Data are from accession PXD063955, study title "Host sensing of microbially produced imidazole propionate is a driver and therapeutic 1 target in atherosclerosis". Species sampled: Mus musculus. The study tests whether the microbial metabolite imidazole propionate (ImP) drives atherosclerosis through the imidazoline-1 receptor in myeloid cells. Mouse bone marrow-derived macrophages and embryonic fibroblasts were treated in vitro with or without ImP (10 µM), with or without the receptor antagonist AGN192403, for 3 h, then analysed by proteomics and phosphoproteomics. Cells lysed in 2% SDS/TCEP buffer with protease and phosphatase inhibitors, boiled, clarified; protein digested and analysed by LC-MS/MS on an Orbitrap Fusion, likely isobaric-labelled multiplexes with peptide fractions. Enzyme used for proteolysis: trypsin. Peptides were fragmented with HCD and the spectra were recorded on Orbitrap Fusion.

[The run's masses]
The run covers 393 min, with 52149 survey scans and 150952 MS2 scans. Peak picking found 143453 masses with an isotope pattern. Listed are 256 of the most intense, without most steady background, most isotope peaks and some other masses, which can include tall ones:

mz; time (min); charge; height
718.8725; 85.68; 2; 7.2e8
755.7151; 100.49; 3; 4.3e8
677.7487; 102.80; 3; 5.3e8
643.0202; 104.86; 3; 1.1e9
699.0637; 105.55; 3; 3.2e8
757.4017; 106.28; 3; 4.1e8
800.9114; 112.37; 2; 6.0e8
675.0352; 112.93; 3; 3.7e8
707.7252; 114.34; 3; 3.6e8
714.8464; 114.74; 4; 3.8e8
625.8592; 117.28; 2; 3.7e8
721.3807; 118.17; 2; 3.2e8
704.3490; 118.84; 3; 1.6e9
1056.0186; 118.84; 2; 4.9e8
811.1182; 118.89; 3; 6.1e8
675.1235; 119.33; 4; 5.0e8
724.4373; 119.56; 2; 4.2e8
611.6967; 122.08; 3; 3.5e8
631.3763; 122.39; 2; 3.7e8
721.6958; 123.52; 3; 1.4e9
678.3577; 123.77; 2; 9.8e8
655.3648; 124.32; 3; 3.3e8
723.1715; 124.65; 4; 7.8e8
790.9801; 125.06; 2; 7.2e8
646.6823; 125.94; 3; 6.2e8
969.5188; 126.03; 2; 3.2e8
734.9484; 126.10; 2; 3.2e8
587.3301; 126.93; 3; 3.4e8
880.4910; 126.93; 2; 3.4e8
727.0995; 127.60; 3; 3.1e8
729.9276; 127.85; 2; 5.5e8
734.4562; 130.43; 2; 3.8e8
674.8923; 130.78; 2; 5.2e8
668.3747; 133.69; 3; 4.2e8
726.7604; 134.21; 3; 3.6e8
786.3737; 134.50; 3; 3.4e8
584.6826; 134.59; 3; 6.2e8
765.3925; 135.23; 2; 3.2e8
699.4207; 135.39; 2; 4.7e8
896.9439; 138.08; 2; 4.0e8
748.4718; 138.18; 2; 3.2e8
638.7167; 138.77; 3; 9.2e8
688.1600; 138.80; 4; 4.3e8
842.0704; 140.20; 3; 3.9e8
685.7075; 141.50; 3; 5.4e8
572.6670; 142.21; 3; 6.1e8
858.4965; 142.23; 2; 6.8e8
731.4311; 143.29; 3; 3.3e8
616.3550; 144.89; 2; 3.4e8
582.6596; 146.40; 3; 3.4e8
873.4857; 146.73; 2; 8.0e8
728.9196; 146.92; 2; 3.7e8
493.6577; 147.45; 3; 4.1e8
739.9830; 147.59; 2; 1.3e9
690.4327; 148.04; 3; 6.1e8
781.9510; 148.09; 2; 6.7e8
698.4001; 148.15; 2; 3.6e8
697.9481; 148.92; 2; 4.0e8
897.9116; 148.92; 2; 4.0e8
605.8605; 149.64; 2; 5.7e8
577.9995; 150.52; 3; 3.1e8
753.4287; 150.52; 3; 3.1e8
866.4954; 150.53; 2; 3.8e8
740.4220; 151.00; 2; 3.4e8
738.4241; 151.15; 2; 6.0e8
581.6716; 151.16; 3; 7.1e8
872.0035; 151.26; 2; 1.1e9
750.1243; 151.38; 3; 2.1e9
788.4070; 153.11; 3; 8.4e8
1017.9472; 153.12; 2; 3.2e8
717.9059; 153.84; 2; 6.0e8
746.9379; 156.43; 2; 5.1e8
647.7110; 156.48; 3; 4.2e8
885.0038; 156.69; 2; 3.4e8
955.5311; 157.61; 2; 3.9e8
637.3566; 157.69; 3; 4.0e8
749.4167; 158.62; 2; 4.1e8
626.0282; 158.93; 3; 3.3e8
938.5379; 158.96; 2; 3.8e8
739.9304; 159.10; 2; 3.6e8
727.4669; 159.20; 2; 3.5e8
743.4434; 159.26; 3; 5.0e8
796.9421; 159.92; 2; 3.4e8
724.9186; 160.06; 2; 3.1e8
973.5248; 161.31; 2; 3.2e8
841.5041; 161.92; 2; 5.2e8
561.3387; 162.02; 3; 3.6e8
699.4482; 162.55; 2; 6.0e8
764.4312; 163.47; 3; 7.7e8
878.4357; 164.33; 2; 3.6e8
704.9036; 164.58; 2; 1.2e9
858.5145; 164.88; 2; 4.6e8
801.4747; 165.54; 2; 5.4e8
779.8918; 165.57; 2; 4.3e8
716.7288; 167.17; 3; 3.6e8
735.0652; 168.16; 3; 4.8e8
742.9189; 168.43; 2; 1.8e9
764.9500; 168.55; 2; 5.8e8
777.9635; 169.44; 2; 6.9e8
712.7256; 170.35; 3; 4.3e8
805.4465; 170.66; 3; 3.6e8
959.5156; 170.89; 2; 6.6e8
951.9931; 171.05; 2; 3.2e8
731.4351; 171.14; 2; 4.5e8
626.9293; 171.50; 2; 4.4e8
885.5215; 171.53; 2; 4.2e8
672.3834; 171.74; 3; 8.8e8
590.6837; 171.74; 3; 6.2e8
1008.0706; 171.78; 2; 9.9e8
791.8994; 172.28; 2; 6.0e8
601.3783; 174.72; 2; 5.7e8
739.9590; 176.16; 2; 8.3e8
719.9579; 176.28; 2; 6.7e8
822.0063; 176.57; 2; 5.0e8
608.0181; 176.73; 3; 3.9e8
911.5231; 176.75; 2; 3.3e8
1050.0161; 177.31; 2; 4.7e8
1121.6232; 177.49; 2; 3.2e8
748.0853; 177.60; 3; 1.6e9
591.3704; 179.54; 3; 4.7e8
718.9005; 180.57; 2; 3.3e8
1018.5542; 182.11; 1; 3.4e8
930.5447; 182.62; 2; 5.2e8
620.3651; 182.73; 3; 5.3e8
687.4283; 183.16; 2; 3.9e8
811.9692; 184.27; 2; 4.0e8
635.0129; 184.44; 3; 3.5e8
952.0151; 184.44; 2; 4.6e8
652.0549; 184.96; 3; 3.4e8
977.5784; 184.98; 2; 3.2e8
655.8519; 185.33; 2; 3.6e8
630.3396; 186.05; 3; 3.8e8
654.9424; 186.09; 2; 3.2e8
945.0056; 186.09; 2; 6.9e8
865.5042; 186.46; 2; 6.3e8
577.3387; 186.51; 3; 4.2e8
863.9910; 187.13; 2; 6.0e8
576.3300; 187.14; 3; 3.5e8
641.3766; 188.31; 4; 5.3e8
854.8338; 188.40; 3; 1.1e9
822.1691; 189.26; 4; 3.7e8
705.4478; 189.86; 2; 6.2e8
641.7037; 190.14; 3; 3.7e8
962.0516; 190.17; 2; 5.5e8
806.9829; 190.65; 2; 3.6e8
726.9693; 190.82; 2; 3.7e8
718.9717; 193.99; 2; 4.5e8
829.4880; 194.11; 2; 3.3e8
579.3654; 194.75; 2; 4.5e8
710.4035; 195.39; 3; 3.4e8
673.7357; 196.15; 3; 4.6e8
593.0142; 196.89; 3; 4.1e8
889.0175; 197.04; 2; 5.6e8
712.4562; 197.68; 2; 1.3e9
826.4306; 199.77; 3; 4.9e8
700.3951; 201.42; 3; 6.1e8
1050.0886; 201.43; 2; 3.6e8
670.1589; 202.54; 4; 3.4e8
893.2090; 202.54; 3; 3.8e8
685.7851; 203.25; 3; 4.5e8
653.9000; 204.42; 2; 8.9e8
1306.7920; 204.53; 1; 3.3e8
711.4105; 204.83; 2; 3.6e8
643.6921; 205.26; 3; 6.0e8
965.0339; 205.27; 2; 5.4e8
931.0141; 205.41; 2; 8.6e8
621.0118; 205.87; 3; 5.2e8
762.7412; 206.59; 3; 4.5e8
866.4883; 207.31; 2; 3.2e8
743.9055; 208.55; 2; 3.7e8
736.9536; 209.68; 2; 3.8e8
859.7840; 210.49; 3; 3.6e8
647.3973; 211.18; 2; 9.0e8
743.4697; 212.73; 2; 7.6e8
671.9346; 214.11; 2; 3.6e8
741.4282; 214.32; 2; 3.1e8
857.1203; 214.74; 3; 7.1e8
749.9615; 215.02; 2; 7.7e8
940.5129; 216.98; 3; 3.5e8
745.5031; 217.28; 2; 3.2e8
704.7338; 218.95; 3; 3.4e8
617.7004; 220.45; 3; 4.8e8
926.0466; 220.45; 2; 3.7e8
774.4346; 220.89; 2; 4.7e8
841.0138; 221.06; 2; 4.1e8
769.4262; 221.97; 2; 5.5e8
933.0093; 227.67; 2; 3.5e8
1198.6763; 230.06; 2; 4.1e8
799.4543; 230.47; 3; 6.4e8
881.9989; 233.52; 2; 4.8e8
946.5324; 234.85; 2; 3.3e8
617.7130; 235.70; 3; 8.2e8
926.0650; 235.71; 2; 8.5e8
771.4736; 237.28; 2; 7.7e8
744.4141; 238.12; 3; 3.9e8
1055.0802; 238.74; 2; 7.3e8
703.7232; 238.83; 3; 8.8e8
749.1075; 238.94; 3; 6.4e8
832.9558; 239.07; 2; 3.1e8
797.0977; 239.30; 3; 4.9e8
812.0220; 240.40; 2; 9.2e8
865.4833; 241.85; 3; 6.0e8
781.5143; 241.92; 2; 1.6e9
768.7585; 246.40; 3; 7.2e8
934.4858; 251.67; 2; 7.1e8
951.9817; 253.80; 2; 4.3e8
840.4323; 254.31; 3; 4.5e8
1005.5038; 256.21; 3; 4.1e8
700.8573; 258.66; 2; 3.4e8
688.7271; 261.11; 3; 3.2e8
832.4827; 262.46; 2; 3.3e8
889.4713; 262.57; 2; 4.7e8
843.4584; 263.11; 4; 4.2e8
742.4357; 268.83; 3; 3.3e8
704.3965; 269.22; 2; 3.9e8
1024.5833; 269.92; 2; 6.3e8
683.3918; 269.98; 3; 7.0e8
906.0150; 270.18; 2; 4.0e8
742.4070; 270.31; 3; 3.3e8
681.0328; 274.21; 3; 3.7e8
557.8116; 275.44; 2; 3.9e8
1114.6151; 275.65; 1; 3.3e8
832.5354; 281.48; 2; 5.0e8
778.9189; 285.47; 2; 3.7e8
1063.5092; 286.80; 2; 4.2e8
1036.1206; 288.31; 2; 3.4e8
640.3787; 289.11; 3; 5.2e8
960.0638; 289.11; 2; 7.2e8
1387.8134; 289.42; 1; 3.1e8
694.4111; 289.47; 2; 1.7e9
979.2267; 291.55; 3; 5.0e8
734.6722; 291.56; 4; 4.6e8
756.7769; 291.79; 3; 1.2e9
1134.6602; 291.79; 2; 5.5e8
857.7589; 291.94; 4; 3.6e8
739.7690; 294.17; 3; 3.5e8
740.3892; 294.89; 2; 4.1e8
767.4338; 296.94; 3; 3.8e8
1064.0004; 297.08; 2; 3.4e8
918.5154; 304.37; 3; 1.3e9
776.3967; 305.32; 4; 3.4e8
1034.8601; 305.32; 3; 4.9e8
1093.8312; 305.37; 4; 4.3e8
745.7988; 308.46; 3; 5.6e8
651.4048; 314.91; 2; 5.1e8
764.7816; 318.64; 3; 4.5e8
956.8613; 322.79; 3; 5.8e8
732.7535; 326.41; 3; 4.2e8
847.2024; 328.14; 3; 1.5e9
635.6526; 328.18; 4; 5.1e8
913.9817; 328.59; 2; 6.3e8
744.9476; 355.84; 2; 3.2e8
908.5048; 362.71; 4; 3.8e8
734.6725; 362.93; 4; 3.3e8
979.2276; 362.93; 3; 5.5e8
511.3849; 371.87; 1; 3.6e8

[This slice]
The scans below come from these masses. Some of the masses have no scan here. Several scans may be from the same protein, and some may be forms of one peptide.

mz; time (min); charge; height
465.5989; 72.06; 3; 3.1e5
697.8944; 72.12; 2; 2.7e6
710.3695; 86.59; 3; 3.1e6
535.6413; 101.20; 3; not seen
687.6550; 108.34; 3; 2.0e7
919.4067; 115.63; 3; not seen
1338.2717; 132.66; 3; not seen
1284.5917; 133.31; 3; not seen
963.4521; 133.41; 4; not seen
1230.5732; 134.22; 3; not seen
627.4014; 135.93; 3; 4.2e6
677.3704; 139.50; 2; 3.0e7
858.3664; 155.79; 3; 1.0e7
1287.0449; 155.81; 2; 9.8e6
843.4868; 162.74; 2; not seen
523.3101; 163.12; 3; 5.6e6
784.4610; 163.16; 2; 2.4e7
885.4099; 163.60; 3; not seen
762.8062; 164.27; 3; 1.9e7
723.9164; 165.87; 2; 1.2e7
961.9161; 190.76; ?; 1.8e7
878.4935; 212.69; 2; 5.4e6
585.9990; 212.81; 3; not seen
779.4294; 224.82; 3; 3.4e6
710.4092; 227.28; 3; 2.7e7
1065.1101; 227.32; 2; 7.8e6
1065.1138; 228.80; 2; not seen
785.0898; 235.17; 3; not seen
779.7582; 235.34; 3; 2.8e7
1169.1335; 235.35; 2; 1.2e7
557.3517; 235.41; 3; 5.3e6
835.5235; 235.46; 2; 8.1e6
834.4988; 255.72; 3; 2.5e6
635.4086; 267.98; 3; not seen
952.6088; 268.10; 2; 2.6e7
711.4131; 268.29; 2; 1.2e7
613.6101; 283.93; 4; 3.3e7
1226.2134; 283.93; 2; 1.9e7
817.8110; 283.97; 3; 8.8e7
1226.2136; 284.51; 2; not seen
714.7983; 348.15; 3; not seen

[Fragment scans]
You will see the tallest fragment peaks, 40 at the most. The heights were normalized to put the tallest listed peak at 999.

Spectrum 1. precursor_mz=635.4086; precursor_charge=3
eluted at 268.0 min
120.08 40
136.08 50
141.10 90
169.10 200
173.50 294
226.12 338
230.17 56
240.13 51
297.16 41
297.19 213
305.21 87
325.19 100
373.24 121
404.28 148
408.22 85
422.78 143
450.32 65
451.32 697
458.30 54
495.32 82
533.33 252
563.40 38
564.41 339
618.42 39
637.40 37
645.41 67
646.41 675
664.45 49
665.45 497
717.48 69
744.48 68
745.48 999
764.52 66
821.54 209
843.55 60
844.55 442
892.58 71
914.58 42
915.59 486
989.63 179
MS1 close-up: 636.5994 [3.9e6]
Best match: [+304.2071]-VELVVAPAGVTLK[+304.2071]
How sure: high, 99%
Peaks accounted for:
* 451.32 = y1
* 564.41 = y2
* 665.45 = y3
* 764.52 = y4
* 821.54 = y5
* 892.58 = y6
* 989.63 = y7
* 495.32 = y7(2+)
* 404.28 = b1
* 533.33 = b2
* 646.41 = b3
* 745.48 = b4
* 844.55 = b5
* 915.59 = b6
* 618.42 = a3
* 717.48 = a4
* 141.10 = int(AP-CO)
* 169.10 = int(AP)
* 226.12 = int(PAG)
* 240.13 = int(APA)
* 297.16 = int(APAG)
* 325.19 = int(PAGV)
* 305.21 = cleaved tag

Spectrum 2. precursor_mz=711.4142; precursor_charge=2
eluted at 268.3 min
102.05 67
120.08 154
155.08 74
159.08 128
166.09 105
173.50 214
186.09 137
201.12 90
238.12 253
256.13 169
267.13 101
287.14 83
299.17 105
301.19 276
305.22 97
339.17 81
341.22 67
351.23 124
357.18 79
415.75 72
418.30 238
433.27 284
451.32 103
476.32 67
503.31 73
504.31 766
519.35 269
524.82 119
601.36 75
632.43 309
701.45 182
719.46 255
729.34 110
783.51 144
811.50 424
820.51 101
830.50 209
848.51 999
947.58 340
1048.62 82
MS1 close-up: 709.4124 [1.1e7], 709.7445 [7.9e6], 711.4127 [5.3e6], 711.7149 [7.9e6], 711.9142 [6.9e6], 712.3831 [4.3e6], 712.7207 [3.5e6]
Best match: [+304.2071]-LTLSEVTGQGL
How sure: high, 99%
Peaks accounted for:
* 418.30 = b1
* 519.35 = b2
* 632.43 = b3
* 719.46 = b4
* 848.51 = b5
* 947.58 = b6
* 1048.62 = b7
* 299.17 = y3-H2O
* 357.18 = y4-NH3
* 701.45 = b4-H2O
* 830.50 = b5-H2O
* 820.51 = a5
* 287.14 = int(TGQ)
* 102.05 = imm(E)
* 305.22 = cleaved tag

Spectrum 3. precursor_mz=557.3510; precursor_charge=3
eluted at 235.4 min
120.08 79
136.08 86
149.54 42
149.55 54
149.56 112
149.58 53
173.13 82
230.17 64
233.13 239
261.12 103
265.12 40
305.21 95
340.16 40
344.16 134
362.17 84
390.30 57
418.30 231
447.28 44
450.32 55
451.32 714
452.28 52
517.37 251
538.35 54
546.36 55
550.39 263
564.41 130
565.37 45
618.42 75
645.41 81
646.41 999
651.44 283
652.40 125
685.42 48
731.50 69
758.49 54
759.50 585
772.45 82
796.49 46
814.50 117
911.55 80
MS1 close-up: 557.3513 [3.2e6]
Best match: [+304.2071]-LVELPYTVK[+304.2071]
How sure: high, 99%
Peaks accounted for:
* 451.32 = y1
* 550.39 = y2
* 651.44 = y3
* 814.50 = y4
* 911.55 = y5
* 418.30 = b1
* 517.37 = b2
* 646.41 = b3
* 759.50 = b4
* 796.49 = y4-H2O
* 447.28 = y5-H2O(2+)
* 390.30 = a1
* 618.42 = a3
* 731.50 = a4
* 233.13 = int(PY-CO)
* 261.12 = int(PY)
* 265.12 = int(YT)
* 344.16 = int(PYT-H2O)
* 362.17 = int(PYT)
* 136.08 = imm(Y)
* 305.21 = cleaved tag

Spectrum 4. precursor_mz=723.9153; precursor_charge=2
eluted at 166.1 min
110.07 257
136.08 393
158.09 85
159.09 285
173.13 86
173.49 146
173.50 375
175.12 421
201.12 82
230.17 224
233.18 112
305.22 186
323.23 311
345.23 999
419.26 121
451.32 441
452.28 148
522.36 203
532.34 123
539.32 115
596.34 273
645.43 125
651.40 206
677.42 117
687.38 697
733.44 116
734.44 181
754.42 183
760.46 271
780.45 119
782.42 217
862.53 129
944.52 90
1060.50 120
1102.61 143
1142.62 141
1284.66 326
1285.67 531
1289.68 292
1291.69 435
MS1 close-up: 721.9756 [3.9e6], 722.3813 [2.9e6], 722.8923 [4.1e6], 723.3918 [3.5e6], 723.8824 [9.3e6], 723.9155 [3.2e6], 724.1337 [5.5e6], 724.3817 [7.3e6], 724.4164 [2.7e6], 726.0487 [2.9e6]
Best match: [+304.2071]-NLIDAGVDGLR
How sure: high, 99%
Peaks accounted for:
* 175.12 = y1
* 345.23 = y3
* 687.38 = y7
* 419.26 = b1
* 532.34 = b2
* 645.43 = b3
* 760.46 = b4
* 1102.61 = b8
* 158.09 = y1-NH3
* 305.22 = cleaved tag

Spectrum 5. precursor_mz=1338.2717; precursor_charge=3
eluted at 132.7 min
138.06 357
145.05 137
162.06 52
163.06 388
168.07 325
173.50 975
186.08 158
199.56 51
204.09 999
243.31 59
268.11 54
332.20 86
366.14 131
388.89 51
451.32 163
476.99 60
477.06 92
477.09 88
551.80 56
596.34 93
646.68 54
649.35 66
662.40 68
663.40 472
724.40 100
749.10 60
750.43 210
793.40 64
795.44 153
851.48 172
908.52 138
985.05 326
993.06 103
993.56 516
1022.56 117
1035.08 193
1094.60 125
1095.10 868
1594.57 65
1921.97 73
Best match: [+304.2071]-GAYQALN[+2026.6870]LTSPDK[+304.2071]
How sure: fairly high, 90%
Peaks accounted for:
* 451.32 = y1
* 663.40 = y3
* 332.20 = y3(2+)
* 750.43 = y4
* 851.48 = y5
* 596.34 = b3
* 724.40 = b4
* 795.44 = b5
* 908.52 = b6
* 1022.56 = b7
* 138.06 = HexNAc fragment oxonium
* 168.07 = HexNAc-2H2O oxonium
* 186.08 = HexNAc-H2O oxonium
* 204.09 = HexNAc oxonium
* 366.14 = HexHexNAc oxonium
* 993.56 = Y0(2+)
* 1095.10 = Y1(2+)

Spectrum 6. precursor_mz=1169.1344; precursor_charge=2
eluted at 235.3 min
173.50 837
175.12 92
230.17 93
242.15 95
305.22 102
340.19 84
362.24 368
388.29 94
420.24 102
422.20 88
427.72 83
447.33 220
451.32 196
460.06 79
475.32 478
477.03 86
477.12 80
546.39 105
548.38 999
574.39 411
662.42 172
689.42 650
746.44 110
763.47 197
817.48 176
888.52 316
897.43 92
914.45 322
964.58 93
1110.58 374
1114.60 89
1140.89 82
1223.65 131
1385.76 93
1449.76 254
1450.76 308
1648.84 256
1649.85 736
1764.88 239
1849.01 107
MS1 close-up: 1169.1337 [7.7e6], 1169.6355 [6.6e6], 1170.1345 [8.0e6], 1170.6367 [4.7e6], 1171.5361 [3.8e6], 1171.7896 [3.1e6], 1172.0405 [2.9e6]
Best match: [+304.2071]-GIVN[+0.9840]GAAPELPVPTGGPMAGAR
How sure: high, 99%
Peaks accounted for:
* 175.12 = y1
* 914.45 = y10
* 1110.58 = y12
* 1223.65 = y13
* 1449.76 = y15
* 1648.84 = y18
* 362.24 = b1
* 475.32 = b2
* 574.39 = b3
* 689.42 = b4
* 746.44 = b5
* 817.48 = b6
* 888.52 = b7
* 1114.60 = b9
* 897.43 = y10-NH3
* 447.33 = a2
* 546.39 = a3
* 340.19 = int(PEL)
* 305.22 = cleaved tag
* 1450.76 = y15+i

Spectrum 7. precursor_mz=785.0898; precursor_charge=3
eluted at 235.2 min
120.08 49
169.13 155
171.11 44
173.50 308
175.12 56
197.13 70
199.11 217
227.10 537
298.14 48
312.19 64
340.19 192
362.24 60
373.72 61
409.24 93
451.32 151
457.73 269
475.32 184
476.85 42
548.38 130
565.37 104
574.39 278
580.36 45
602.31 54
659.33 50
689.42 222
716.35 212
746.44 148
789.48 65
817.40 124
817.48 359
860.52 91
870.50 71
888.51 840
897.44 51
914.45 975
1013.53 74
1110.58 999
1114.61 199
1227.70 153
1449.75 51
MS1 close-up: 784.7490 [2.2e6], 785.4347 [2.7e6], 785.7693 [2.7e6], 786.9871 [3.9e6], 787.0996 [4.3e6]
Compared with scan 6, the neutral mass is about 15.99 Da heavier. Shared peaks include scan 6's b3, b4, b5, b6, b7, b9, y1 and y10.
Best match: [+304.2071]-GIVN[+0.9840]GAAPELP[+15.9949]VPTGGPMAGAR
How sure: fairly high, 95%
Other possibilities: [+304.2071]-GIVN[+0.9840]GAAP[+15.9949]ELPVPTGGPMAGAR (very low, 5%)
The site of the modification is ambiguous.
Peaks accounted for under the best match:
* 175.12 = y1
* 602.31 = y6
* 659.33 = y7
* 716.35 = y8
* 817.40 = y9
* 914.45 = y10
* 457.73 = y10(2+)
* 1013.53 = y11
* 362.24 = b1
* 475.32 = b2
* 574.39 = b3
* 689.42 = b4
* 746.44 = b5
* 817.48 = b6
* 888.51 = b7
* 1114.61 = b9
* 1227.70 = b10
* 897.44 = y10-NH3
* 870.50 = b7-H2O
* 789.48 = a6
* 860.52 = a7
* 169.13 = int(VP-CO)
* 171.11 = int(PT-CO)
* 197.13 = int(VP)
* 199.11 = int(PT)
* 227.10 = int(PE)
* 298.14 = int(APE)
* 340.19 = int(PEL)

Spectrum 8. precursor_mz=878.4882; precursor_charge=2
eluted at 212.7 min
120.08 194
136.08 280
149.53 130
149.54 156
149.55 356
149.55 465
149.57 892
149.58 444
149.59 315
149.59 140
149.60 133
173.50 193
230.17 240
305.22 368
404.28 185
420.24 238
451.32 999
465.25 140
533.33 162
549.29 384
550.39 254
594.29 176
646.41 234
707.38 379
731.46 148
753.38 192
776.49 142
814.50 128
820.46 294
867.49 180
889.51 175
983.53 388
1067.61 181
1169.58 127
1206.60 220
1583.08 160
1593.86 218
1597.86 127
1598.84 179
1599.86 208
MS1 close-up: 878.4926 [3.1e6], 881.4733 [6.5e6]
Best match: [+304.2071]-DLINEAMDVK[+304.2071]
How sure: fairly high, 90%
Peaks accounted for:
* 451.32 = y1
* 550.39 = y2
* 867.49 = y5
* 420.24 = b1
* 533.33 = b2
* 646.41 = b3
* 889.51 = b5
* 1206.60 = b8
* 305.22 = cleaved tag

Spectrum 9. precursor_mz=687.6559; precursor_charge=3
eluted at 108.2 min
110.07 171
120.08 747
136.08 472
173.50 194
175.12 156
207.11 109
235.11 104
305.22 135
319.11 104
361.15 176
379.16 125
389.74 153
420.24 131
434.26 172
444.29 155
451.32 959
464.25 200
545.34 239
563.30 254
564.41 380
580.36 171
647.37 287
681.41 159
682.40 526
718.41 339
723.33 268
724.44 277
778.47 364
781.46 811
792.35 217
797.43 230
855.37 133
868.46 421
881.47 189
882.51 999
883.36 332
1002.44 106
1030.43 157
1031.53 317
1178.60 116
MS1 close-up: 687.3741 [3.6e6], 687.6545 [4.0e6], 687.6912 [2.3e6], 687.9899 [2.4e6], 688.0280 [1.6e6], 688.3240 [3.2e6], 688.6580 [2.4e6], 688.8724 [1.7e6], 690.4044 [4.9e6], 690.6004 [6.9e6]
Best match: [+304.2071]-EEC[+57.0215]C[+57.0215]FYADHTGLVR
How sure: medium, 65%
Other possibilities: [+304.2071]-EEC[+57.0215]C[+57.0215]FYADHTGIVR (very low, 35%)
Leucine and isoleucine cannot be told apart here.
Peaks accounted for under the best match:
* 175.12 = y1
* 444.29 = y4
* 545.34 = y5
* 682.40 = y6
* 797.43 = y7
* 868.46 = y8
* 1031.53 = y9
* 1178.60 = y10
* 434.26 = b1
* 563.30 = b2
* 723.33 = b3
* 883.36 = b4
* 1030.43 = b5
* 855.37 = a4
* 1002.44 = a5
* 207.11 = int(YA-CO)
* 235.11 = int(YA)
* 110.07 = imm(H)
* 120.08 = imm(F)
* 136.08 = imm(Y)
* 305.22 = cleaved tag

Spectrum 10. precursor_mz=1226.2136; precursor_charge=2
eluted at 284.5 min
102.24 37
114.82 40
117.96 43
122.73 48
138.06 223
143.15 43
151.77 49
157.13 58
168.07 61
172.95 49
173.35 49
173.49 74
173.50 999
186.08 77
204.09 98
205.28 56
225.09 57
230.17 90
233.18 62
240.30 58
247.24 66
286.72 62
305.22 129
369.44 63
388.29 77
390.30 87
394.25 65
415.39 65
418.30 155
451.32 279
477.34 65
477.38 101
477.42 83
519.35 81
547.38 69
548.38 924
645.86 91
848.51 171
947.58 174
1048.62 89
Compared with scan 2, this peptide measures about 1029.60 Da heavier. Recurring here: scan 2's b1, b2, b5, b6 and b7.
Best match: [+304.2071]-LTLSEVTGQGLC[+57.0215]IGAVPK[+304.2071]
How sure: fairly high, 90%
Peaks accounted for:
* 451.32 = y1
* 548.38 = y2
* 418.30 = b1
* 519.35 = b2
* 848.51 = b5
* 947.58 = b6
* 1048.62 = b7
* 390.30 = a1
* 305.22 = cleaved tag

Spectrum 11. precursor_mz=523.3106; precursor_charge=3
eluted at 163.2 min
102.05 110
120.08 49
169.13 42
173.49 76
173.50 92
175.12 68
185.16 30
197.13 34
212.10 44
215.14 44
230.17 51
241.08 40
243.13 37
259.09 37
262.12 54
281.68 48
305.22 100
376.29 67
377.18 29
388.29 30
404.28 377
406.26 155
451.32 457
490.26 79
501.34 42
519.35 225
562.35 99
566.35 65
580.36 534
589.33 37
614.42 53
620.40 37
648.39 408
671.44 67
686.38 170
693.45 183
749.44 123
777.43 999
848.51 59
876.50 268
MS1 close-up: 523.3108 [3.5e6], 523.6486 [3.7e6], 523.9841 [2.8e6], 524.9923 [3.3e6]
Best match: [+304.2071]-VPIGPNPVLSDR
How sure: high, 99%
Peaks accounted for:
* 175.12 = y1
* 377.18 = y3
* 490.26 = y4
* 589.33 = y5
* 686.38 = y6
* 404.28 = b1
* 501.34 = b2
* 614.42 = b3
* 671.44 = b4
* 376.29 = a1
* 305.22 = cleaved tag
Likely co-fragmented peptide: [+304.2071]-TIEEVIEK[+304.2071], charge 3, m/z 523.65; its peaks: y1 451.32, b2 519.35, y2 580.36, b3 648.39, y3 693.45, b4 777.43, b5 876.50

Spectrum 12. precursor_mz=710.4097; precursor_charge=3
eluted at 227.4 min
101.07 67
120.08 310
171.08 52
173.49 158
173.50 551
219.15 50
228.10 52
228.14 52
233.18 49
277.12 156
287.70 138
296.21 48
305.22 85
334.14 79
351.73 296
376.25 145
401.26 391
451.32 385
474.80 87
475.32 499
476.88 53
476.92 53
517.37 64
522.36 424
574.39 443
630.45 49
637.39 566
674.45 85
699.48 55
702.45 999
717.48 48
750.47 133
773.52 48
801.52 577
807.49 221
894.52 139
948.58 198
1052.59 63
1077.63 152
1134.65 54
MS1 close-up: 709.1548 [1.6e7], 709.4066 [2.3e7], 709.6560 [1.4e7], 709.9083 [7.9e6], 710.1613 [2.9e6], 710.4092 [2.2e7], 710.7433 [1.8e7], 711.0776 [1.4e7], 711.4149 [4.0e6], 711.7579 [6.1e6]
Best match: [+304.2071]-AVVQVFEGTSGIDAK[+304.2071]
How sure: high, 99%
Peaks accounted for:
* 451.32 = y1
* 522.36 = y2
* 637.39 = y3
* 750.47 = y4
* 807.49 = y5
* 894.52 = y6
* 1052.59 = y8
* 376.25 = b1
* 475.32 = b2
* 574.39 = b3
* 702.45 = b4
* 801.52 = b5
* 948.58 = b6
* 1077.63 = b7
* 1134.65 = b8
* 674.45 = a4
* 773.52 = a5
* 228.14 = int(VQ)
* 277.12 = int(FE)
* 334.14 = int(FEG)
* 101.07 = imm(Q)
* 120.08 = imm(F)
* 305.22 = cleaved tag

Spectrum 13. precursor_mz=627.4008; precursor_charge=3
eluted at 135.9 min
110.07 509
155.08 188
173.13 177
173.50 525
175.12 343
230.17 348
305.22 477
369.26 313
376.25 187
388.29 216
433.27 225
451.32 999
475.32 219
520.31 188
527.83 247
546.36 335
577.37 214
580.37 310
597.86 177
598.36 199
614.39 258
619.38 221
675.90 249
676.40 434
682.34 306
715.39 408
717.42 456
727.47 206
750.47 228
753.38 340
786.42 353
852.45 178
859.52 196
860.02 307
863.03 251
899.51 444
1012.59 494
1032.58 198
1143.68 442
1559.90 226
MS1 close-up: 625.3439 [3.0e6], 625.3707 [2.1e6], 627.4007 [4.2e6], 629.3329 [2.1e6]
Best match: [+304.2071]-K[+304.2071]PYGVLYK[+304.2071]
How sure: high, 99%
Peaks accounted for:
* 451.32 = y1
* 614.39 = y2
* 727.47 = y3
* 1143.68 = y7
* 369.26 = b1(2+)
* 527.83 = b4(2+)
* 305.22 = cleaved tag

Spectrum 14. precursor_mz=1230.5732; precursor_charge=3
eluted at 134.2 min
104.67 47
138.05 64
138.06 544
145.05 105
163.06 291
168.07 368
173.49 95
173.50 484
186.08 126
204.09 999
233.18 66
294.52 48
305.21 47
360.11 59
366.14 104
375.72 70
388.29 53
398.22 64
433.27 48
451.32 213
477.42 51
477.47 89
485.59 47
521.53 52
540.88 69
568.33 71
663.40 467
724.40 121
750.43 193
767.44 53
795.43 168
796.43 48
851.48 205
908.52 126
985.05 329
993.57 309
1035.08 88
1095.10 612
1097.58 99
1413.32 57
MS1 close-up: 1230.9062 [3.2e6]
Best match: [+304.2071]-GAYQALN[+1702.5813]LTSPDK[+304.2071] as its M+1 isotope
How sure: fairly high, 90%
Peaks accounted for:
* 451.32 = y1
* 663.40 = y3
* 750.43 = y4
* 375.72 = y4(2+)
* 851.48 = y5
* 433.27 = b2
* 724.40 = b4
* 795.43 = b5
* 908.52 = b6
* 767.44 = a5
* 138.06 = HexNAc fragment oxonium
* 168.07 = HexNAc-2H2O oxonium
* 186.08 = HexNAc-H2O oxonium
* 204.09 = HexNAc oxonium
* 366.14 = HexHexNAc oxonium
* 993.57 = Y0(2+)
* 1095.10 = Y1(2+)
* 305.21 = cleaved tag

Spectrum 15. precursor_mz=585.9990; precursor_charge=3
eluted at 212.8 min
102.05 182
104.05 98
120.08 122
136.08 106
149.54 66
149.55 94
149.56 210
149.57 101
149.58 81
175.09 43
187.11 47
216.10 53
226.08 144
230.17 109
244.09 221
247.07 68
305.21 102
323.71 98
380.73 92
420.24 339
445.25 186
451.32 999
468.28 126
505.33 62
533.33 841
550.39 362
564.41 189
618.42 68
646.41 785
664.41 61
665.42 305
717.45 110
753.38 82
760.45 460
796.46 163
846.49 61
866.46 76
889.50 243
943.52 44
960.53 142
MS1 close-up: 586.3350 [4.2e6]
Same neutral mass as scan 8, in a different charge state and at about the same time. The peaks in common include scan 8's b1, b2, b3, b5, y1 and y2.
Best match: [+304.2071]-DLINEAMDVK[+304.2071]
How sure: high, 99%
Peaks accounted for:
* 451.32 = y1
* 550.39 = y2
* 665.42 = y3
* 796.46 = y4
* 420.24 = b1
* 533.33 = b2
* 646.41 = b3
* 760.45 = b4
* 889.50 = b5
* 960.53 = b6
* 943.52 = b6-NH3
* 505.33 = a2
* 618.42 = a3
* 216.10 = int(NE-CO)
* 226.08 = int(NE-H2O)
* 244.09 = int(NE)
* 247.07 = int(MD)
* 102.05 = imm(E)
* 104.05 = imm(M)
* 305.21 = cleaved tag

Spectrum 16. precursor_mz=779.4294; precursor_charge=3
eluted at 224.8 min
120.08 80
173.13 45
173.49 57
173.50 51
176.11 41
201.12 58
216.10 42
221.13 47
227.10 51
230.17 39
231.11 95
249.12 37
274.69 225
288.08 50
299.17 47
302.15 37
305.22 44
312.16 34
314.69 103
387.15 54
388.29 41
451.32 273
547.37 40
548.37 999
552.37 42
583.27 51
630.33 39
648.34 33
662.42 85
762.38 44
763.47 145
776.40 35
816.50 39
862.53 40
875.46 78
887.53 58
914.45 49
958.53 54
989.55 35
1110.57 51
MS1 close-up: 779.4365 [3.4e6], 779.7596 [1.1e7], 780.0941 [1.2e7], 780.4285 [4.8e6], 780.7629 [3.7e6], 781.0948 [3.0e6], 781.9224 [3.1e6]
Compared with scan 6, the neutral mass is about 0.99 Da lighter. The peaks in common include that scan's y10 and y12. Shifted by that mass: scan 6's b6 to 816.50, b7 to 887.53.
Best match: [+304.2071]-GIVNGAAPELPVPTGGPMAGAR
How sure: low, 60%
Peaks accounted for:
* 914.45 = y10
* 1110.57 = y12
* 816.50 = b6
* 887.53 = b7
* 305.22 = cleaved tag

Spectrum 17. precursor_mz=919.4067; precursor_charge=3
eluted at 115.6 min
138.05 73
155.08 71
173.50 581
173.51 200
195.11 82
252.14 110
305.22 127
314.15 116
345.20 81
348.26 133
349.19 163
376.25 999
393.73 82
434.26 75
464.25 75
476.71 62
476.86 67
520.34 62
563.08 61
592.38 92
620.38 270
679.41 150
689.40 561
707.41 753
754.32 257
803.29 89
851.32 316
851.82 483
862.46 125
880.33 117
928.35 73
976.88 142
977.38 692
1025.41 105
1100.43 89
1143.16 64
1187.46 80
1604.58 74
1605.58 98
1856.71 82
Best match: [+304.2071]-APFSPPPGPPC[+57.0215]C[+57.0215]SGSSDSTSGC[+57.0215]SR
How sure: fairly high, 90%
Peaks accounted for:
* 754.32 = y7
* 1100.43 = y11
* 1187.46 = y12
* 1604.58 = y15
* 851.32 = y16(2+)
* 928.35 = y18(2+)
* 976.88 = y19(2+)
* 1025.41 = y20(2+)
* 376.25 = b1
* 620.38 = b3
* 707.41 = b4
* 689.40 = b4-H2O
* 348.26 = a1
* 592.38 = a3
* 679.41 = a4
* 155.08 = int(PG)
* 195.11 = int(PP)
* 252.14 = int(PPG)
* 349.19 = int(PPPG)
* 305.22 = cleaved tag
* 851.82 = y16(2+)+i
* 1605.58 = y15+i

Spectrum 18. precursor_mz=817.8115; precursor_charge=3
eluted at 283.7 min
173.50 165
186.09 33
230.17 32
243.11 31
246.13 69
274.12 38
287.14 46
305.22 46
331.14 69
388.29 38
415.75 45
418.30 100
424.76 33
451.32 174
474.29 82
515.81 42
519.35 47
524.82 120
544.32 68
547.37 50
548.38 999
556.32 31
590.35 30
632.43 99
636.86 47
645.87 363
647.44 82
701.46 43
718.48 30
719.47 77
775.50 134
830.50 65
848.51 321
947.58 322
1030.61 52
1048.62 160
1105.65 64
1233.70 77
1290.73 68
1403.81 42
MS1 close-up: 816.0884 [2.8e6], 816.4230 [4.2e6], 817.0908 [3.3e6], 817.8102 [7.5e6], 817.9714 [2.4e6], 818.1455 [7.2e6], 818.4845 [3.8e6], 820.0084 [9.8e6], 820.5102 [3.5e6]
Same neutral mass as scan 10, at another charge. The peaks in common include that scan's b1, b2, b5, b6, b7, y1 and y2.
Best match: [+304.2071]-LTLSEVTGQGLC[+57.0215]IGAVPK[+304.2071]
How sure: high, 99%
Peaks accounted for:
* 451.32 = y1
* 548.38 = y2
* 647.44 = y3
* 718.48 = y4
* 775.50 = y5
* 524.82 = y7(2+)
* 418.30 = b1
* 519.35 = b2
* 632.43 = b3
* 719.47 = b4
* 848.51 = b5
* 947.58 = b6
* 1048.62 = b7
* 1105.65 = b8
* 1233.70 = b9
* 1290.73 = b10
* 1403.81 = b11
* 701.46 = b4-H2O
* 830.50 = b5-H2O
* 1030.61 = b7-H2O
* 186.09 = int(GQ)
* 243.11 = int(GQG)
* 246.13 = int(LC[+57.0215]-CO)
* 274.12 = int(LC[+57.0215])
* 287.14 = int(TGQ)
* 331.14 = int(GLC[+57.0215])
* 305.22 = cleaved tag

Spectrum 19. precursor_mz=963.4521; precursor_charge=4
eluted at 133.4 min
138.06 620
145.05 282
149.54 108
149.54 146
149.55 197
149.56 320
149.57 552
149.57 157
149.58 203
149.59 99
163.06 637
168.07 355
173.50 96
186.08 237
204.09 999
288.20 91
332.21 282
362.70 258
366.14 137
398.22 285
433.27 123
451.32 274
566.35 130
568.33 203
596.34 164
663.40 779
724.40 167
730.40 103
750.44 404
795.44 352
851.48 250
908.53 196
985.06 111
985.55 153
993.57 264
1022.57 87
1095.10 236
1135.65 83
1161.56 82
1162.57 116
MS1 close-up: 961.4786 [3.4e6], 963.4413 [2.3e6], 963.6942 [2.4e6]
Best match: [+304.2071]-GAYQALNLTSPDK[+304.2071], glycosylated (about 1865 Da of glycan, composition uncertain)
How sure: fairly high, 90%
Peaks accounted for:
* 451.32 = y1
* 566.35 = y2
* 663.40 = y3
* 332.21 = y3(2+)
* 750.44 = y4
* 851.48 = y5
* 433.27 = b2
* 596.34 = b3
* 724.40 = b4
* 795.44 = b5
* 908.53 = b6
* 1022.57 = b7
* 1135.65 = b8
* 138.06 = HexNAc fragment oxonium
* 168.07 = HexNAc-2H2O oxonium
* 186.08 = HexNAc-H2O oxonium
* 204.09 = HexNAc oxonium
* 366.14 = HexHexNAc oxonium
* 993.57 = Y0(2+)
* 1095.10 = Y1(2+)

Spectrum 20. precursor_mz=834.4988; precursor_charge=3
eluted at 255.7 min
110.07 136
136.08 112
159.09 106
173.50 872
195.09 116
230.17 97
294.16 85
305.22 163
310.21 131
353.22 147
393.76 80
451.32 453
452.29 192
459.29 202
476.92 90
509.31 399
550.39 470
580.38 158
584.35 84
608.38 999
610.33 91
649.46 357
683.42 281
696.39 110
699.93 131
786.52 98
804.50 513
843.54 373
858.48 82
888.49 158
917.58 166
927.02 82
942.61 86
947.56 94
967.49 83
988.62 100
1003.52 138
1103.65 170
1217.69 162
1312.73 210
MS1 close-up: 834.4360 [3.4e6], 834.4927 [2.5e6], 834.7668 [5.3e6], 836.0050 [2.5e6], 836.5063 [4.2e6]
Best match: [+304.2071]-FGVPVIADGGIQTVGHVVK[+304.2071]
How sure: high, 99%
Peaks accounted for:
* 451.32 = y1
* 550.39 = y2
* 649.46 = y3
* 786.52 = y4
* 393.76 = y4(2+)
* 843.54 = y5
* 942.61 = y6
* 699.93 = y11(2+)
* 947.56 = y16(2+)
* 452.29 = b1
* 509.31 = b2
* 608.38 = b3
* 804.50 = b5
* 917.58 = b6
* 988.62 = b7
* 1103.65 = b8
* 1217.69 = b10
* 927.02 = b16(2+)
* 580.38 = a3
* 195.09 = int(GH)
* 294.16 = int(VGH)
* 310.21 = int(PVI)
* 353.22 = int(GVPV)
* 110.07 = imm(H)
* 305.22 = cleaved tag

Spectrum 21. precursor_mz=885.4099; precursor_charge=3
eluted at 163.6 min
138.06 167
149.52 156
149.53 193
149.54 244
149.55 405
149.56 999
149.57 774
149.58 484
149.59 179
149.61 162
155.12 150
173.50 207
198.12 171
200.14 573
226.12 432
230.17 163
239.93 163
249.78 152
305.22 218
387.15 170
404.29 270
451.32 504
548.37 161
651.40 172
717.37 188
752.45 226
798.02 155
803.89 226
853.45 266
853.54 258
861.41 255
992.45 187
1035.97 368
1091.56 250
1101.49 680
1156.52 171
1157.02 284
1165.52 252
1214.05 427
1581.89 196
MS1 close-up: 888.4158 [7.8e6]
Best match: no peptide assigned

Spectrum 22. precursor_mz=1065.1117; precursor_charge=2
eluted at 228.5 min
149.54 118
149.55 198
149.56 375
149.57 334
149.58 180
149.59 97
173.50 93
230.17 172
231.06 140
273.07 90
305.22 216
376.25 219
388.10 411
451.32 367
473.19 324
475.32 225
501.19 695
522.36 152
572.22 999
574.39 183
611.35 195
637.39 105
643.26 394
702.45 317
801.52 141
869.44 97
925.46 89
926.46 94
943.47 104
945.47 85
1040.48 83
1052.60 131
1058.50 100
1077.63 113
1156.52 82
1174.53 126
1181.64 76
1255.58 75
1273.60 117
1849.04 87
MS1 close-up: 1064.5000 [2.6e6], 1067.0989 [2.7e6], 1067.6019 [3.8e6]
Same neutral mass as scan 12, at another charge. Shared peaks include scan 12's b3, b4, b5, b7, y1, y2, y3 and y8.
Best match: [+304.2071]-AVVQVFEGTSGIDAK[+304.2071]
How sure: high, 99%
Peaks accounted for:
* 451.32 = y1
* 522.36 = y2
* 637.39 = y3
* 1052.60 = y8
* 1181.64 = y9
* 376.25 = b1
* 475.32 = b2
* 574.39 = b3
* 702.45 = b4
* 801.52 = b5
* 1077.63 = b7
* 305.22 = cleaved tag

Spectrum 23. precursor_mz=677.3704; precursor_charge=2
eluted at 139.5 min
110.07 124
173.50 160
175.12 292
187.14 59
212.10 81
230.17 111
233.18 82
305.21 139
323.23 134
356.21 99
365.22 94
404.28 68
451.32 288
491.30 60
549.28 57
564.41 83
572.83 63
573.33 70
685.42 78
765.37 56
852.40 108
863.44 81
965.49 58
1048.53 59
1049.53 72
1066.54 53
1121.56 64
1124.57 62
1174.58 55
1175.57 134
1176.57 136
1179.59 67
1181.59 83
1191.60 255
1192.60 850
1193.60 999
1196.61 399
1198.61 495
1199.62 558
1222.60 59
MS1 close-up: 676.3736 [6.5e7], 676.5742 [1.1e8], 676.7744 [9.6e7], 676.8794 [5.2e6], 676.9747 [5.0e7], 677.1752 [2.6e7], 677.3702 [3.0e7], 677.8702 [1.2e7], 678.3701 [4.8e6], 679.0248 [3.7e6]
Best match: [+304.2071]-WC[+57.0215]NSLTIR
How sure: fairly high, 90%
Peaks accounted for:
* 175.12 = y1
* 863.44 = y7
* 491.30 = b1
* 765.37 = b3
* 852.40 = b4
* 965.49 = b5
* 1066.54 = b6
* 1048.53 = b6-H2O
* 305.21 = cleaved tag
* 1049.53 = b6-H2O+i

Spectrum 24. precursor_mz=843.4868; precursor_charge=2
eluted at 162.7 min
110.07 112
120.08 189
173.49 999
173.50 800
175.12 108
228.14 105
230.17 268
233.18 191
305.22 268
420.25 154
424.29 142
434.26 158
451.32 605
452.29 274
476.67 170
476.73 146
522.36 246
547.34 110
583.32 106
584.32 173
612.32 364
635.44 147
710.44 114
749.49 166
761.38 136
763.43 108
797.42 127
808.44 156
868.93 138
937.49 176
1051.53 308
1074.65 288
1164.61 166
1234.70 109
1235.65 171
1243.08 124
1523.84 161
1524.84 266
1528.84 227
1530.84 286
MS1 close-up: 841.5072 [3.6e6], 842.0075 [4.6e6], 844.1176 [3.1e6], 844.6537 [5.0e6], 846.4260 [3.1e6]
Best match: [+304.2071]-FC[+57.0215]PVENIAK[+304.2071]
How sure: fairly high, 90%
Peaks accounted for:
* 451.32 = y1
* 522.36 = y2
* 635.44 = y3
* 749.49 = y4
* 1074.65 = y7
* 452.29 = b1
* 612.32 = b2
* 808.44 = b4
* 937.49 = b5
* 1051.53 = b6
* 1164.61 = b7
* 1235.65 = b8
* 424.29 = a1
* 584.32 = a2
* 228.14 = int(NI)
* 120.08 = imm(F)
* 305.22 = cleaved tag

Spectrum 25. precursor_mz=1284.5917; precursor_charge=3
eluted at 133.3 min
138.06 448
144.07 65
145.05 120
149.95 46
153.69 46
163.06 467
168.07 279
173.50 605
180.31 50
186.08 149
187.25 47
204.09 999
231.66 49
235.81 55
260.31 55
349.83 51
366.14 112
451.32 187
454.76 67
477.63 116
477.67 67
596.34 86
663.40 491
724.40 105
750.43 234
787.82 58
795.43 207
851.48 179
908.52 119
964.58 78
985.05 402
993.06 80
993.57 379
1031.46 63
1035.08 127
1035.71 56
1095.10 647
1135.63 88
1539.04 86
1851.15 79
Best match: [+304.2071]-GAYQALN[+1864.6342]LTSPDK[+304.2071] as its M+1 isotope
How sure: fairly high, 90%
Peaks accounted for:
* 451.32 = y1
* 663.40 = y3
* 750.43 = y4
* 851.48 = y5
* 596.34 = b3
* 724.40 = b4
* 795.43 = b5
* 908.52 = b6
* 138.06 = HexNAc fragment oxonium
* 144.07 = HexNAc fragment oxonium
* 168.07 = HexNAc-2H2O oxonium
* 186.08 = HexNAc-H2O oxonium
* 204.09 = HexNAc oxonium
* 366.14 = HexHexNAc oxonium
* 993.57 = Y0(2+)
* 1095.10 = Y1(2+)

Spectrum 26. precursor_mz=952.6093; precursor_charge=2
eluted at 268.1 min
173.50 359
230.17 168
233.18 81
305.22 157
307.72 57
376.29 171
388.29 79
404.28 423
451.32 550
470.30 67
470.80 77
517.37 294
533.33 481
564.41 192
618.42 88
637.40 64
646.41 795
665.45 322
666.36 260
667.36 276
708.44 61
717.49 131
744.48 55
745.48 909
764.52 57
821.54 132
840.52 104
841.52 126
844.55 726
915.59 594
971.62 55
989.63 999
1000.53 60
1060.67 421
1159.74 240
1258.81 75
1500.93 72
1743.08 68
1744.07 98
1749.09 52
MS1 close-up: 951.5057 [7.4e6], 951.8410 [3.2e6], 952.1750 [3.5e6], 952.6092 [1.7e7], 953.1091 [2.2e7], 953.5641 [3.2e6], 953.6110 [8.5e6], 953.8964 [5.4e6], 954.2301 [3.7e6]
The same neutral mass as scan 1, in a different charge state and at about the same time. Shared peaks include that scan's b5, b6, y1, y2, y3, y4, y5 and y7.
Best match: [+304.2071]-VELVVAPAGVTLK[+304.2071]
How sure: high, 99%
Peaks accounted for:
* 451.32 = y1
* 564.41 = y2
* 665.45 = y3
* 764.52 = y4
* 821.54 = y5
* 989.63 = y7
* 1060.67 = y8
* 1159.74 = y9
* 1258.81 = y10
* 1500.93 = y12
* 404.28 = b1
* 533.33 = b2
* 646.41 = b3
* 745.48 = b4
* 844.55 = b5
* 915.59 = b6
* 971.62 = y7-H2O
* 376.29 = a1
* 618.42 = a3
* 717.49 = a4
* 305.22 = cleaved tag

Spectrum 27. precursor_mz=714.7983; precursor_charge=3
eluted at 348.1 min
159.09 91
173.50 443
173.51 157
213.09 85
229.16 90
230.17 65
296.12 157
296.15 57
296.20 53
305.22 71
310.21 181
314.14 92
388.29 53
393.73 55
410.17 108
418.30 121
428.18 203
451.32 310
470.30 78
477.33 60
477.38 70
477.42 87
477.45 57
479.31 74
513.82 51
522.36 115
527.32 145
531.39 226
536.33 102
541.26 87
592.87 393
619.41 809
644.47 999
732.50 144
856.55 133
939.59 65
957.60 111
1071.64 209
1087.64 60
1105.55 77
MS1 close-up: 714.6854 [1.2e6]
Best match: [+304.2071]-ILLPDTNLLLLPAK[+304.2071]
How sure: high, 99%
Peaks accounted for:
* 451.32 = y1
* 522.36 = y2
* 619.41 = y3
* 310.21 = y3(2+)
* 732.50 = y4
* 418.30 = b1
* 531.39 = b2
* 644.47 = b3
* 856.55 = b5
* 957.60 = b6
* 1071.64 = b7
* 939.59 = b6-H2O
* 213.09 = int(PD)
* 296.12 = int(PDT-H2O)
* 314.14 = int(PDT)
* 428.18 = int(PDTN)
* 541.26 = int(PDTNL)
* 305.22 = cleaved tag

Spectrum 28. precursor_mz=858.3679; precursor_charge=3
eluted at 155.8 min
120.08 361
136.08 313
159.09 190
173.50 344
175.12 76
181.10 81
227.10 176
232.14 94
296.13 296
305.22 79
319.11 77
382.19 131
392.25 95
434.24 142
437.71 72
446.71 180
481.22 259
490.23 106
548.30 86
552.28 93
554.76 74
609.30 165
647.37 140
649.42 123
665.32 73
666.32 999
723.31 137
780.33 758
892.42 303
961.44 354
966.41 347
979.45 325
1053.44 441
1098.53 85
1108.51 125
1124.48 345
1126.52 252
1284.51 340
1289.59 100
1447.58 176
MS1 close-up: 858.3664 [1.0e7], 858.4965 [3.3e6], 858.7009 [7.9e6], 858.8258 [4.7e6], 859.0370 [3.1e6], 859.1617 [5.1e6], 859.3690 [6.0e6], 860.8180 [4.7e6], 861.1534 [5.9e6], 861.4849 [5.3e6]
Best match: [+304.2071]-SC[+57.0215]GGPESFYC[+57.0215]ASWGC[+57.0215]ETTGR
How sure: high, 99%
Peaks accounted for:
* 175.12 = y1
* 232.14 = y2
* 434.24 = y4
* 723.31 = y6
* 780.33 = y7
* 966.41 = y8
* 1053.44 = y9
* 1124.48 = y10
* 1284.51 = y11
* 1447.58 = y12
* 392.25 = b1
* 552.28 = b2
* 609.30 = b3
* 666.32 = b4
* 892.42 = b6
* 979.45 = b7
* 1126.52 = b8
* 1289.59 = b9
* 961.44 = b7-H2O
* 1108.51 = b8-H2O
* 1098.53 = a8
* 227.10 = int(PE)
* 319.11 = int(C[+57.0215]AS)
* 120.08 = imm(F)
* 136.08 = imm(Y)
* 159.09 = imm(W)
* 305.22 = cleaved tag

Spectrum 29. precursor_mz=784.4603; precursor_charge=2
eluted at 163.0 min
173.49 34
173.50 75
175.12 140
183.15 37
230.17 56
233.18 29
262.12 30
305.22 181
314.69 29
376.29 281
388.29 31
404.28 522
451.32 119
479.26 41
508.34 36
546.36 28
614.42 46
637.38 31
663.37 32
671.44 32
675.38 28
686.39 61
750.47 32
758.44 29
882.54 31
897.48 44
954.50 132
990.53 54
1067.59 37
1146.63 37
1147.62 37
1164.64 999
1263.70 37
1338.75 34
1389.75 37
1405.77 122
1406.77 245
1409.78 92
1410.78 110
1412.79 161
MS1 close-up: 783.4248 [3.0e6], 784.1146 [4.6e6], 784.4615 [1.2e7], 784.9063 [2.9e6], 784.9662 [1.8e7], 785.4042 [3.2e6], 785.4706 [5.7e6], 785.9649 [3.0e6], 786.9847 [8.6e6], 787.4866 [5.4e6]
Same neutral mass as scan 11, in a different charge state and at about the same time. Shared peaks include scan 11's b1, b3, b4, y1 and y6.
Best match: [+304.2071]-VPIGPNPVLSDR
How sure: high, 99%
Peaks accounted for:
* 175.12 = y1
* 686.39 = y6
* 897.48 = y8
* 954.50 = y9
* 1067.59 = y10
* 1164.64 = y11
* 404.28 = b1
* 614.42 = b3
* 671.44 = b4
* 882.54 = b6
* 1146.63 = y11-H2O
* 1147.62 = y11-NH3
* 376.29 = a1
* 479.26 = int(PIGPN)
* 305.22 = cleaved tag

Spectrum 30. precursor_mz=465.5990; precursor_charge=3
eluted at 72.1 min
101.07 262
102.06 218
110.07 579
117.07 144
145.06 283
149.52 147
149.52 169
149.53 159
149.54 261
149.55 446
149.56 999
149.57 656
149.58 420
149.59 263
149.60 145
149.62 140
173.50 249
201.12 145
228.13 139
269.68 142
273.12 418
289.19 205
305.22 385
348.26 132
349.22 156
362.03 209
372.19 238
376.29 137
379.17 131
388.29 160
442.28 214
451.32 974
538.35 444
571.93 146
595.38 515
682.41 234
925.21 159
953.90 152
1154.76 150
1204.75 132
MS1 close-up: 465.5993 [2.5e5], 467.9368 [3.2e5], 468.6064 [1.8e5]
Best match: SGQVLEVSGSK[+304.2071]
How sure: high, 99%
Peaks accounted for:
* 451.32 = y1
* 538.35 = y2
* 269.68 = y2(2+)
* 595.38 = y3
* 682.41 = y4
* 145.06 = b2
* 273.12 = b3
* 372.19 = b4
* 289.19 = y3-H2O(2+)
* 117.07 = a2
* 101.07 = imm(Q)
* 102.06 = imm(E)
* 305.22 = cleaved tag

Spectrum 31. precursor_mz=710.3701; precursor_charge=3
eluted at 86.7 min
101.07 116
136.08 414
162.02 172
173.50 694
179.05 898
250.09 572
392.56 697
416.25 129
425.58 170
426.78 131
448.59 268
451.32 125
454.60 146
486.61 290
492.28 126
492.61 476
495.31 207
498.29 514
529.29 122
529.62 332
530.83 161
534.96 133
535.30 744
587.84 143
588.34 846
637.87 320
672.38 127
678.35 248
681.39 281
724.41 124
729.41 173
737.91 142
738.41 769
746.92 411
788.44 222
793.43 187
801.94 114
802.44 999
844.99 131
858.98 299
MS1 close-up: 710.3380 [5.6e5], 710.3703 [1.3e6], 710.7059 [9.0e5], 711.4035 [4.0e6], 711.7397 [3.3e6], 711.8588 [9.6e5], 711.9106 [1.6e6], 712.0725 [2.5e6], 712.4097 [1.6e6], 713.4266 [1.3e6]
Best match: [+304.2071]-K[+304.2071]DHADVSNQLYAC[+57.0215]
How sure: high, 99%
Peaks accounted for:
* 179.05 = y1
* 250.09 = y2
* 426.78 = b2(2+)
* 495.31 = b3(2+)
* 530.83 = b4(2+)
* 588.34 = b5(2+)
* 637.87 = b6(2+)
* 681.39 = b7(2+)
* 738.41 = b8(2+)
* 802.44 = b9(2+)
* 858.98 = b10(2+)
* 672.38 = b7-H2O(2+)
* 729.41 = b8-H2O(2+)
* 793.43 = b9-H2O(2+)
* 101.07 = imm(Q)
* 136.08 = imm(Y)

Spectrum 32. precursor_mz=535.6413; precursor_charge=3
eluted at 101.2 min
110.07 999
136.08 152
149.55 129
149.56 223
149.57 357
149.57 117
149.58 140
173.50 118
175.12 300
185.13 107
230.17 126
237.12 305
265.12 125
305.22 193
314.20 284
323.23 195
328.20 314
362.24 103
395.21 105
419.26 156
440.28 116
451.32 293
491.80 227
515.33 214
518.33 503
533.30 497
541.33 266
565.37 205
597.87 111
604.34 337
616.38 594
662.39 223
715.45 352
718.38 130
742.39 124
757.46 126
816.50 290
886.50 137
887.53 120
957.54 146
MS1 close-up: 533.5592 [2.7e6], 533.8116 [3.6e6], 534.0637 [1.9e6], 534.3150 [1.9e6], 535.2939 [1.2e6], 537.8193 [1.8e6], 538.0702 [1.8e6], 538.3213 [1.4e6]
Best match: [+304.2071]-GGNANATVTQVLR
How sure: high, 99%
Peaks accounted for:
* 175.12 = y1
* 515.33 = y4
* 616.38 = y5
* 715.45 = y6
* 816.50 = y7
* 887.53 = y8
* 362.24 = b1
* 419.26 = b2
* 533.30 = b3
* 604.34 = b4
* 718.38 = b5
* 305.22 = cleaved tag

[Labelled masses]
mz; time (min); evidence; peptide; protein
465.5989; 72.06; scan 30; SGQVLEVSGSK[+304.2071]; Atp6v1b2
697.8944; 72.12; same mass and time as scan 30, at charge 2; SGQVLEVSGSK[+304.2071]; Atp6v1b2
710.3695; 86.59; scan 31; [+304.2071]-K[+304.2071]DHADVSNQLYAC[+57.0215]; Atp6v1b2
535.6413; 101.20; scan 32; [+304.2071]-GGNANATVTQVLR; Rpf2
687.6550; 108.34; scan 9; [+304.2071]-EEC[+57.0215]C[+57.0215]FYADHTGLVR (I or L uncertain); Mela
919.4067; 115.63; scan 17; [+304.2071]-APFSPPPGPPC[+57.0215]C[+57.0215]SGSSDSTSGC[+57.0215]SR; Mela
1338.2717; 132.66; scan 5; [+304.2071]-GAYQALN[+2026.6870]LTSPDK[+304.2071]; Mela
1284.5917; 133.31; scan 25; [+304.2071]-GAYQALN[+1864.6342]LTSPDK[+304.2071] as its M+1 isotope; Mela
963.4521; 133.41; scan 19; [+304.2071]-GAYQALNLTSPDK[+304.2071] plus an N-glycan near 1865 Da; its composition is open; Mela
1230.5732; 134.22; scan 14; [+304.2071]-GAYQALN[+1702.5813]LTSPDK[+304.2071] as its M+1 isotope; Mela
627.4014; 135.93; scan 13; [+304.2071]-K[+304.2071]PYGVLYK[+304.2071]; Rpf2
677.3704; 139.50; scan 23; [+304.2071]-WC[+57.0215]NSLTIR; Mela
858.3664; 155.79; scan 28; [+304.2071]-SC[+57.0215]GGPESFYC[+57.0215]ASWGC[+57.0215]ETTGR; Mela
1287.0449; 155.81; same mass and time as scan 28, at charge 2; [+304.2071]-SC[+57.0215]GGPESFYC[+57.0215]ASWGC[+57.0215]ETTGR; Mela
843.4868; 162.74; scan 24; [+304.2071]-FC[+57.0215]PVENIAK[+304.2071]; Pmpca
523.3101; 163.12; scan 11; [+304.2071]-VPIGPNPVLSDR; Mela
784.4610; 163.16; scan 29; [+304.2071]-VPIGPNPVLSDR; Mela
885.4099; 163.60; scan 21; not assigned; -
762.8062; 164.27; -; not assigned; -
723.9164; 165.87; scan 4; [+304.2071]-NLIDAGVDGLR; Impdh1
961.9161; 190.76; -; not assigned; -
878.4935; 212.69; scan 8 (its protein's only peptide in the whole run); [+304.2071]-DLINEAMDVK[+304.2071]; Stk4 (rests on one peptide)
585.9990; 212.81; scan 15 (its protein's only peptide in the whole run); [+304.2071]-DLINEAMDVK[+304.2071]; Stk4 (rests on one peptide)
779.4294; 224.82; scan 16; [+304.2071]-GIVNGAAPELPVPTGGPMAGAR (uncertain); Atp6v1b2, if the peptide is right
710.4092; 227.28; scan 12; [+304.2071]-AVVQVFEGTSGIDAK[+304.2071]; Atp6v1b2
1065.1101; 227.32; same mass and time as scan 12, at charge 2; [+304.2071]-AVVQVFEGTSGIDAK[+304.2071]; Atp6v1b2
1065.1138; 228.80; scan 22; [+304.2071]-AVVQVFEGTSGIDAK[+304.2071]; Atp6v1b2
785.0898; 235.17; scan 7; [+304.2071]-GIVN[+0.9840]GAAPELP[+15.9949]VPTGGPMAGAR (site uncertain); Atp6v1b2
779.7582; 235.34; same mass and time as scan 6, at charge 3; [+304.2071]-GIVN[+0.9840]GAAPELPVPTGGPMAGAR; Atp6v1b2
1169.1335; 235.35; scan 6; [+304.2071]-GIVN[+0.9840]GAAPELPVPTGGPMAGAR; Atp6v1b2
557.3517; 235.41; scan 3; [+304.2071]-LVELPYTVK[+304.2071]; Osgep
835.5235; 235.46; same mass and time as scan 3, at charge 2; [+304.2071]-LVELPYTVK[+304.2071]; Osgep
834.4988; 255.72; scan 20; [+304.2071]-FGVPVIADGGIQTVGHVVK[+304.2071]; Impdh1
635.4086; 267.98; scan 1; [+304.2071]-VELVVAPAGVTLK[+304.2071]; Impdh1
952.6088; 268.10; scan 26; [+304.2071]-VELVVAPAGVTLK[+304.2071]; Impdh1
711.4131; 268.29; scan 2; [+304.2071]-LTLSEVTGQGL; Mela
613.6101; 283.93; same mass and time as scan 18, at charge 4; [+304.2071]-LTLSEVTGQGLC[+57.0215]IGAVPK[+304.2071]; Mela
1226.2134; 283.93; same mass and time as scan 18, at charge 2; [+304.2071]-LTLSEVTGQGLC[+57.0215]IGAVPK[+304.2071]; Mela
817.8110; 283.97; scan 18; [+304.2071]-LTLSEVTGQGLC[+57.0215]IGAVPK[+304.2071]; Mela
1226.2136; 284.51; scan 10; [+304.2071]-LTLSEVTGQGLC[+57.0215]IGAVPK[+304.2071]; Mela
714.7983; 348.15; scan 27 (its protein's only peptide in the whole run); [+304.2071]-ILLPDTNLLLLPAK[+304.2071]; Sacs (rests on one peptide)

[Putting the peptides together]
- Scans 1, 4, 20 and 26: 3 peptides of Inosine-5'-monophosphate dehydrogenase 1 (Impdh1, P50096). These scans cover residues 183-195, 312-322 and 357-375 of its 514 residues.
- Scans 2, 5, 9, 10, 11, 14, 17, 18, 19, 23, 25, 28 and 29: 8 peptides of Env polyprotein (Mela, Q04586). These scans cover residues 93-116, 163-182, 214-221, 266-277, 321-333, 375-392 and 561-574 of its 669 residues.
- Scans 6, 7, 12, 22, 30 and 31: 4 peptides of V-type proton ATPase subunit B, brain isoform (Atp6v1b2, P62814). These scans cover residues 8-29, 83-108 and 413-425 of its 511 residues. Scan 16 may belong here too.
- Scans 13 and 32: 2 peptides of Ribosome production factor 2 homolog (Rpf2, Q9JJ80). These scans cover residues 38-50 and 57-64 of its 306 residues.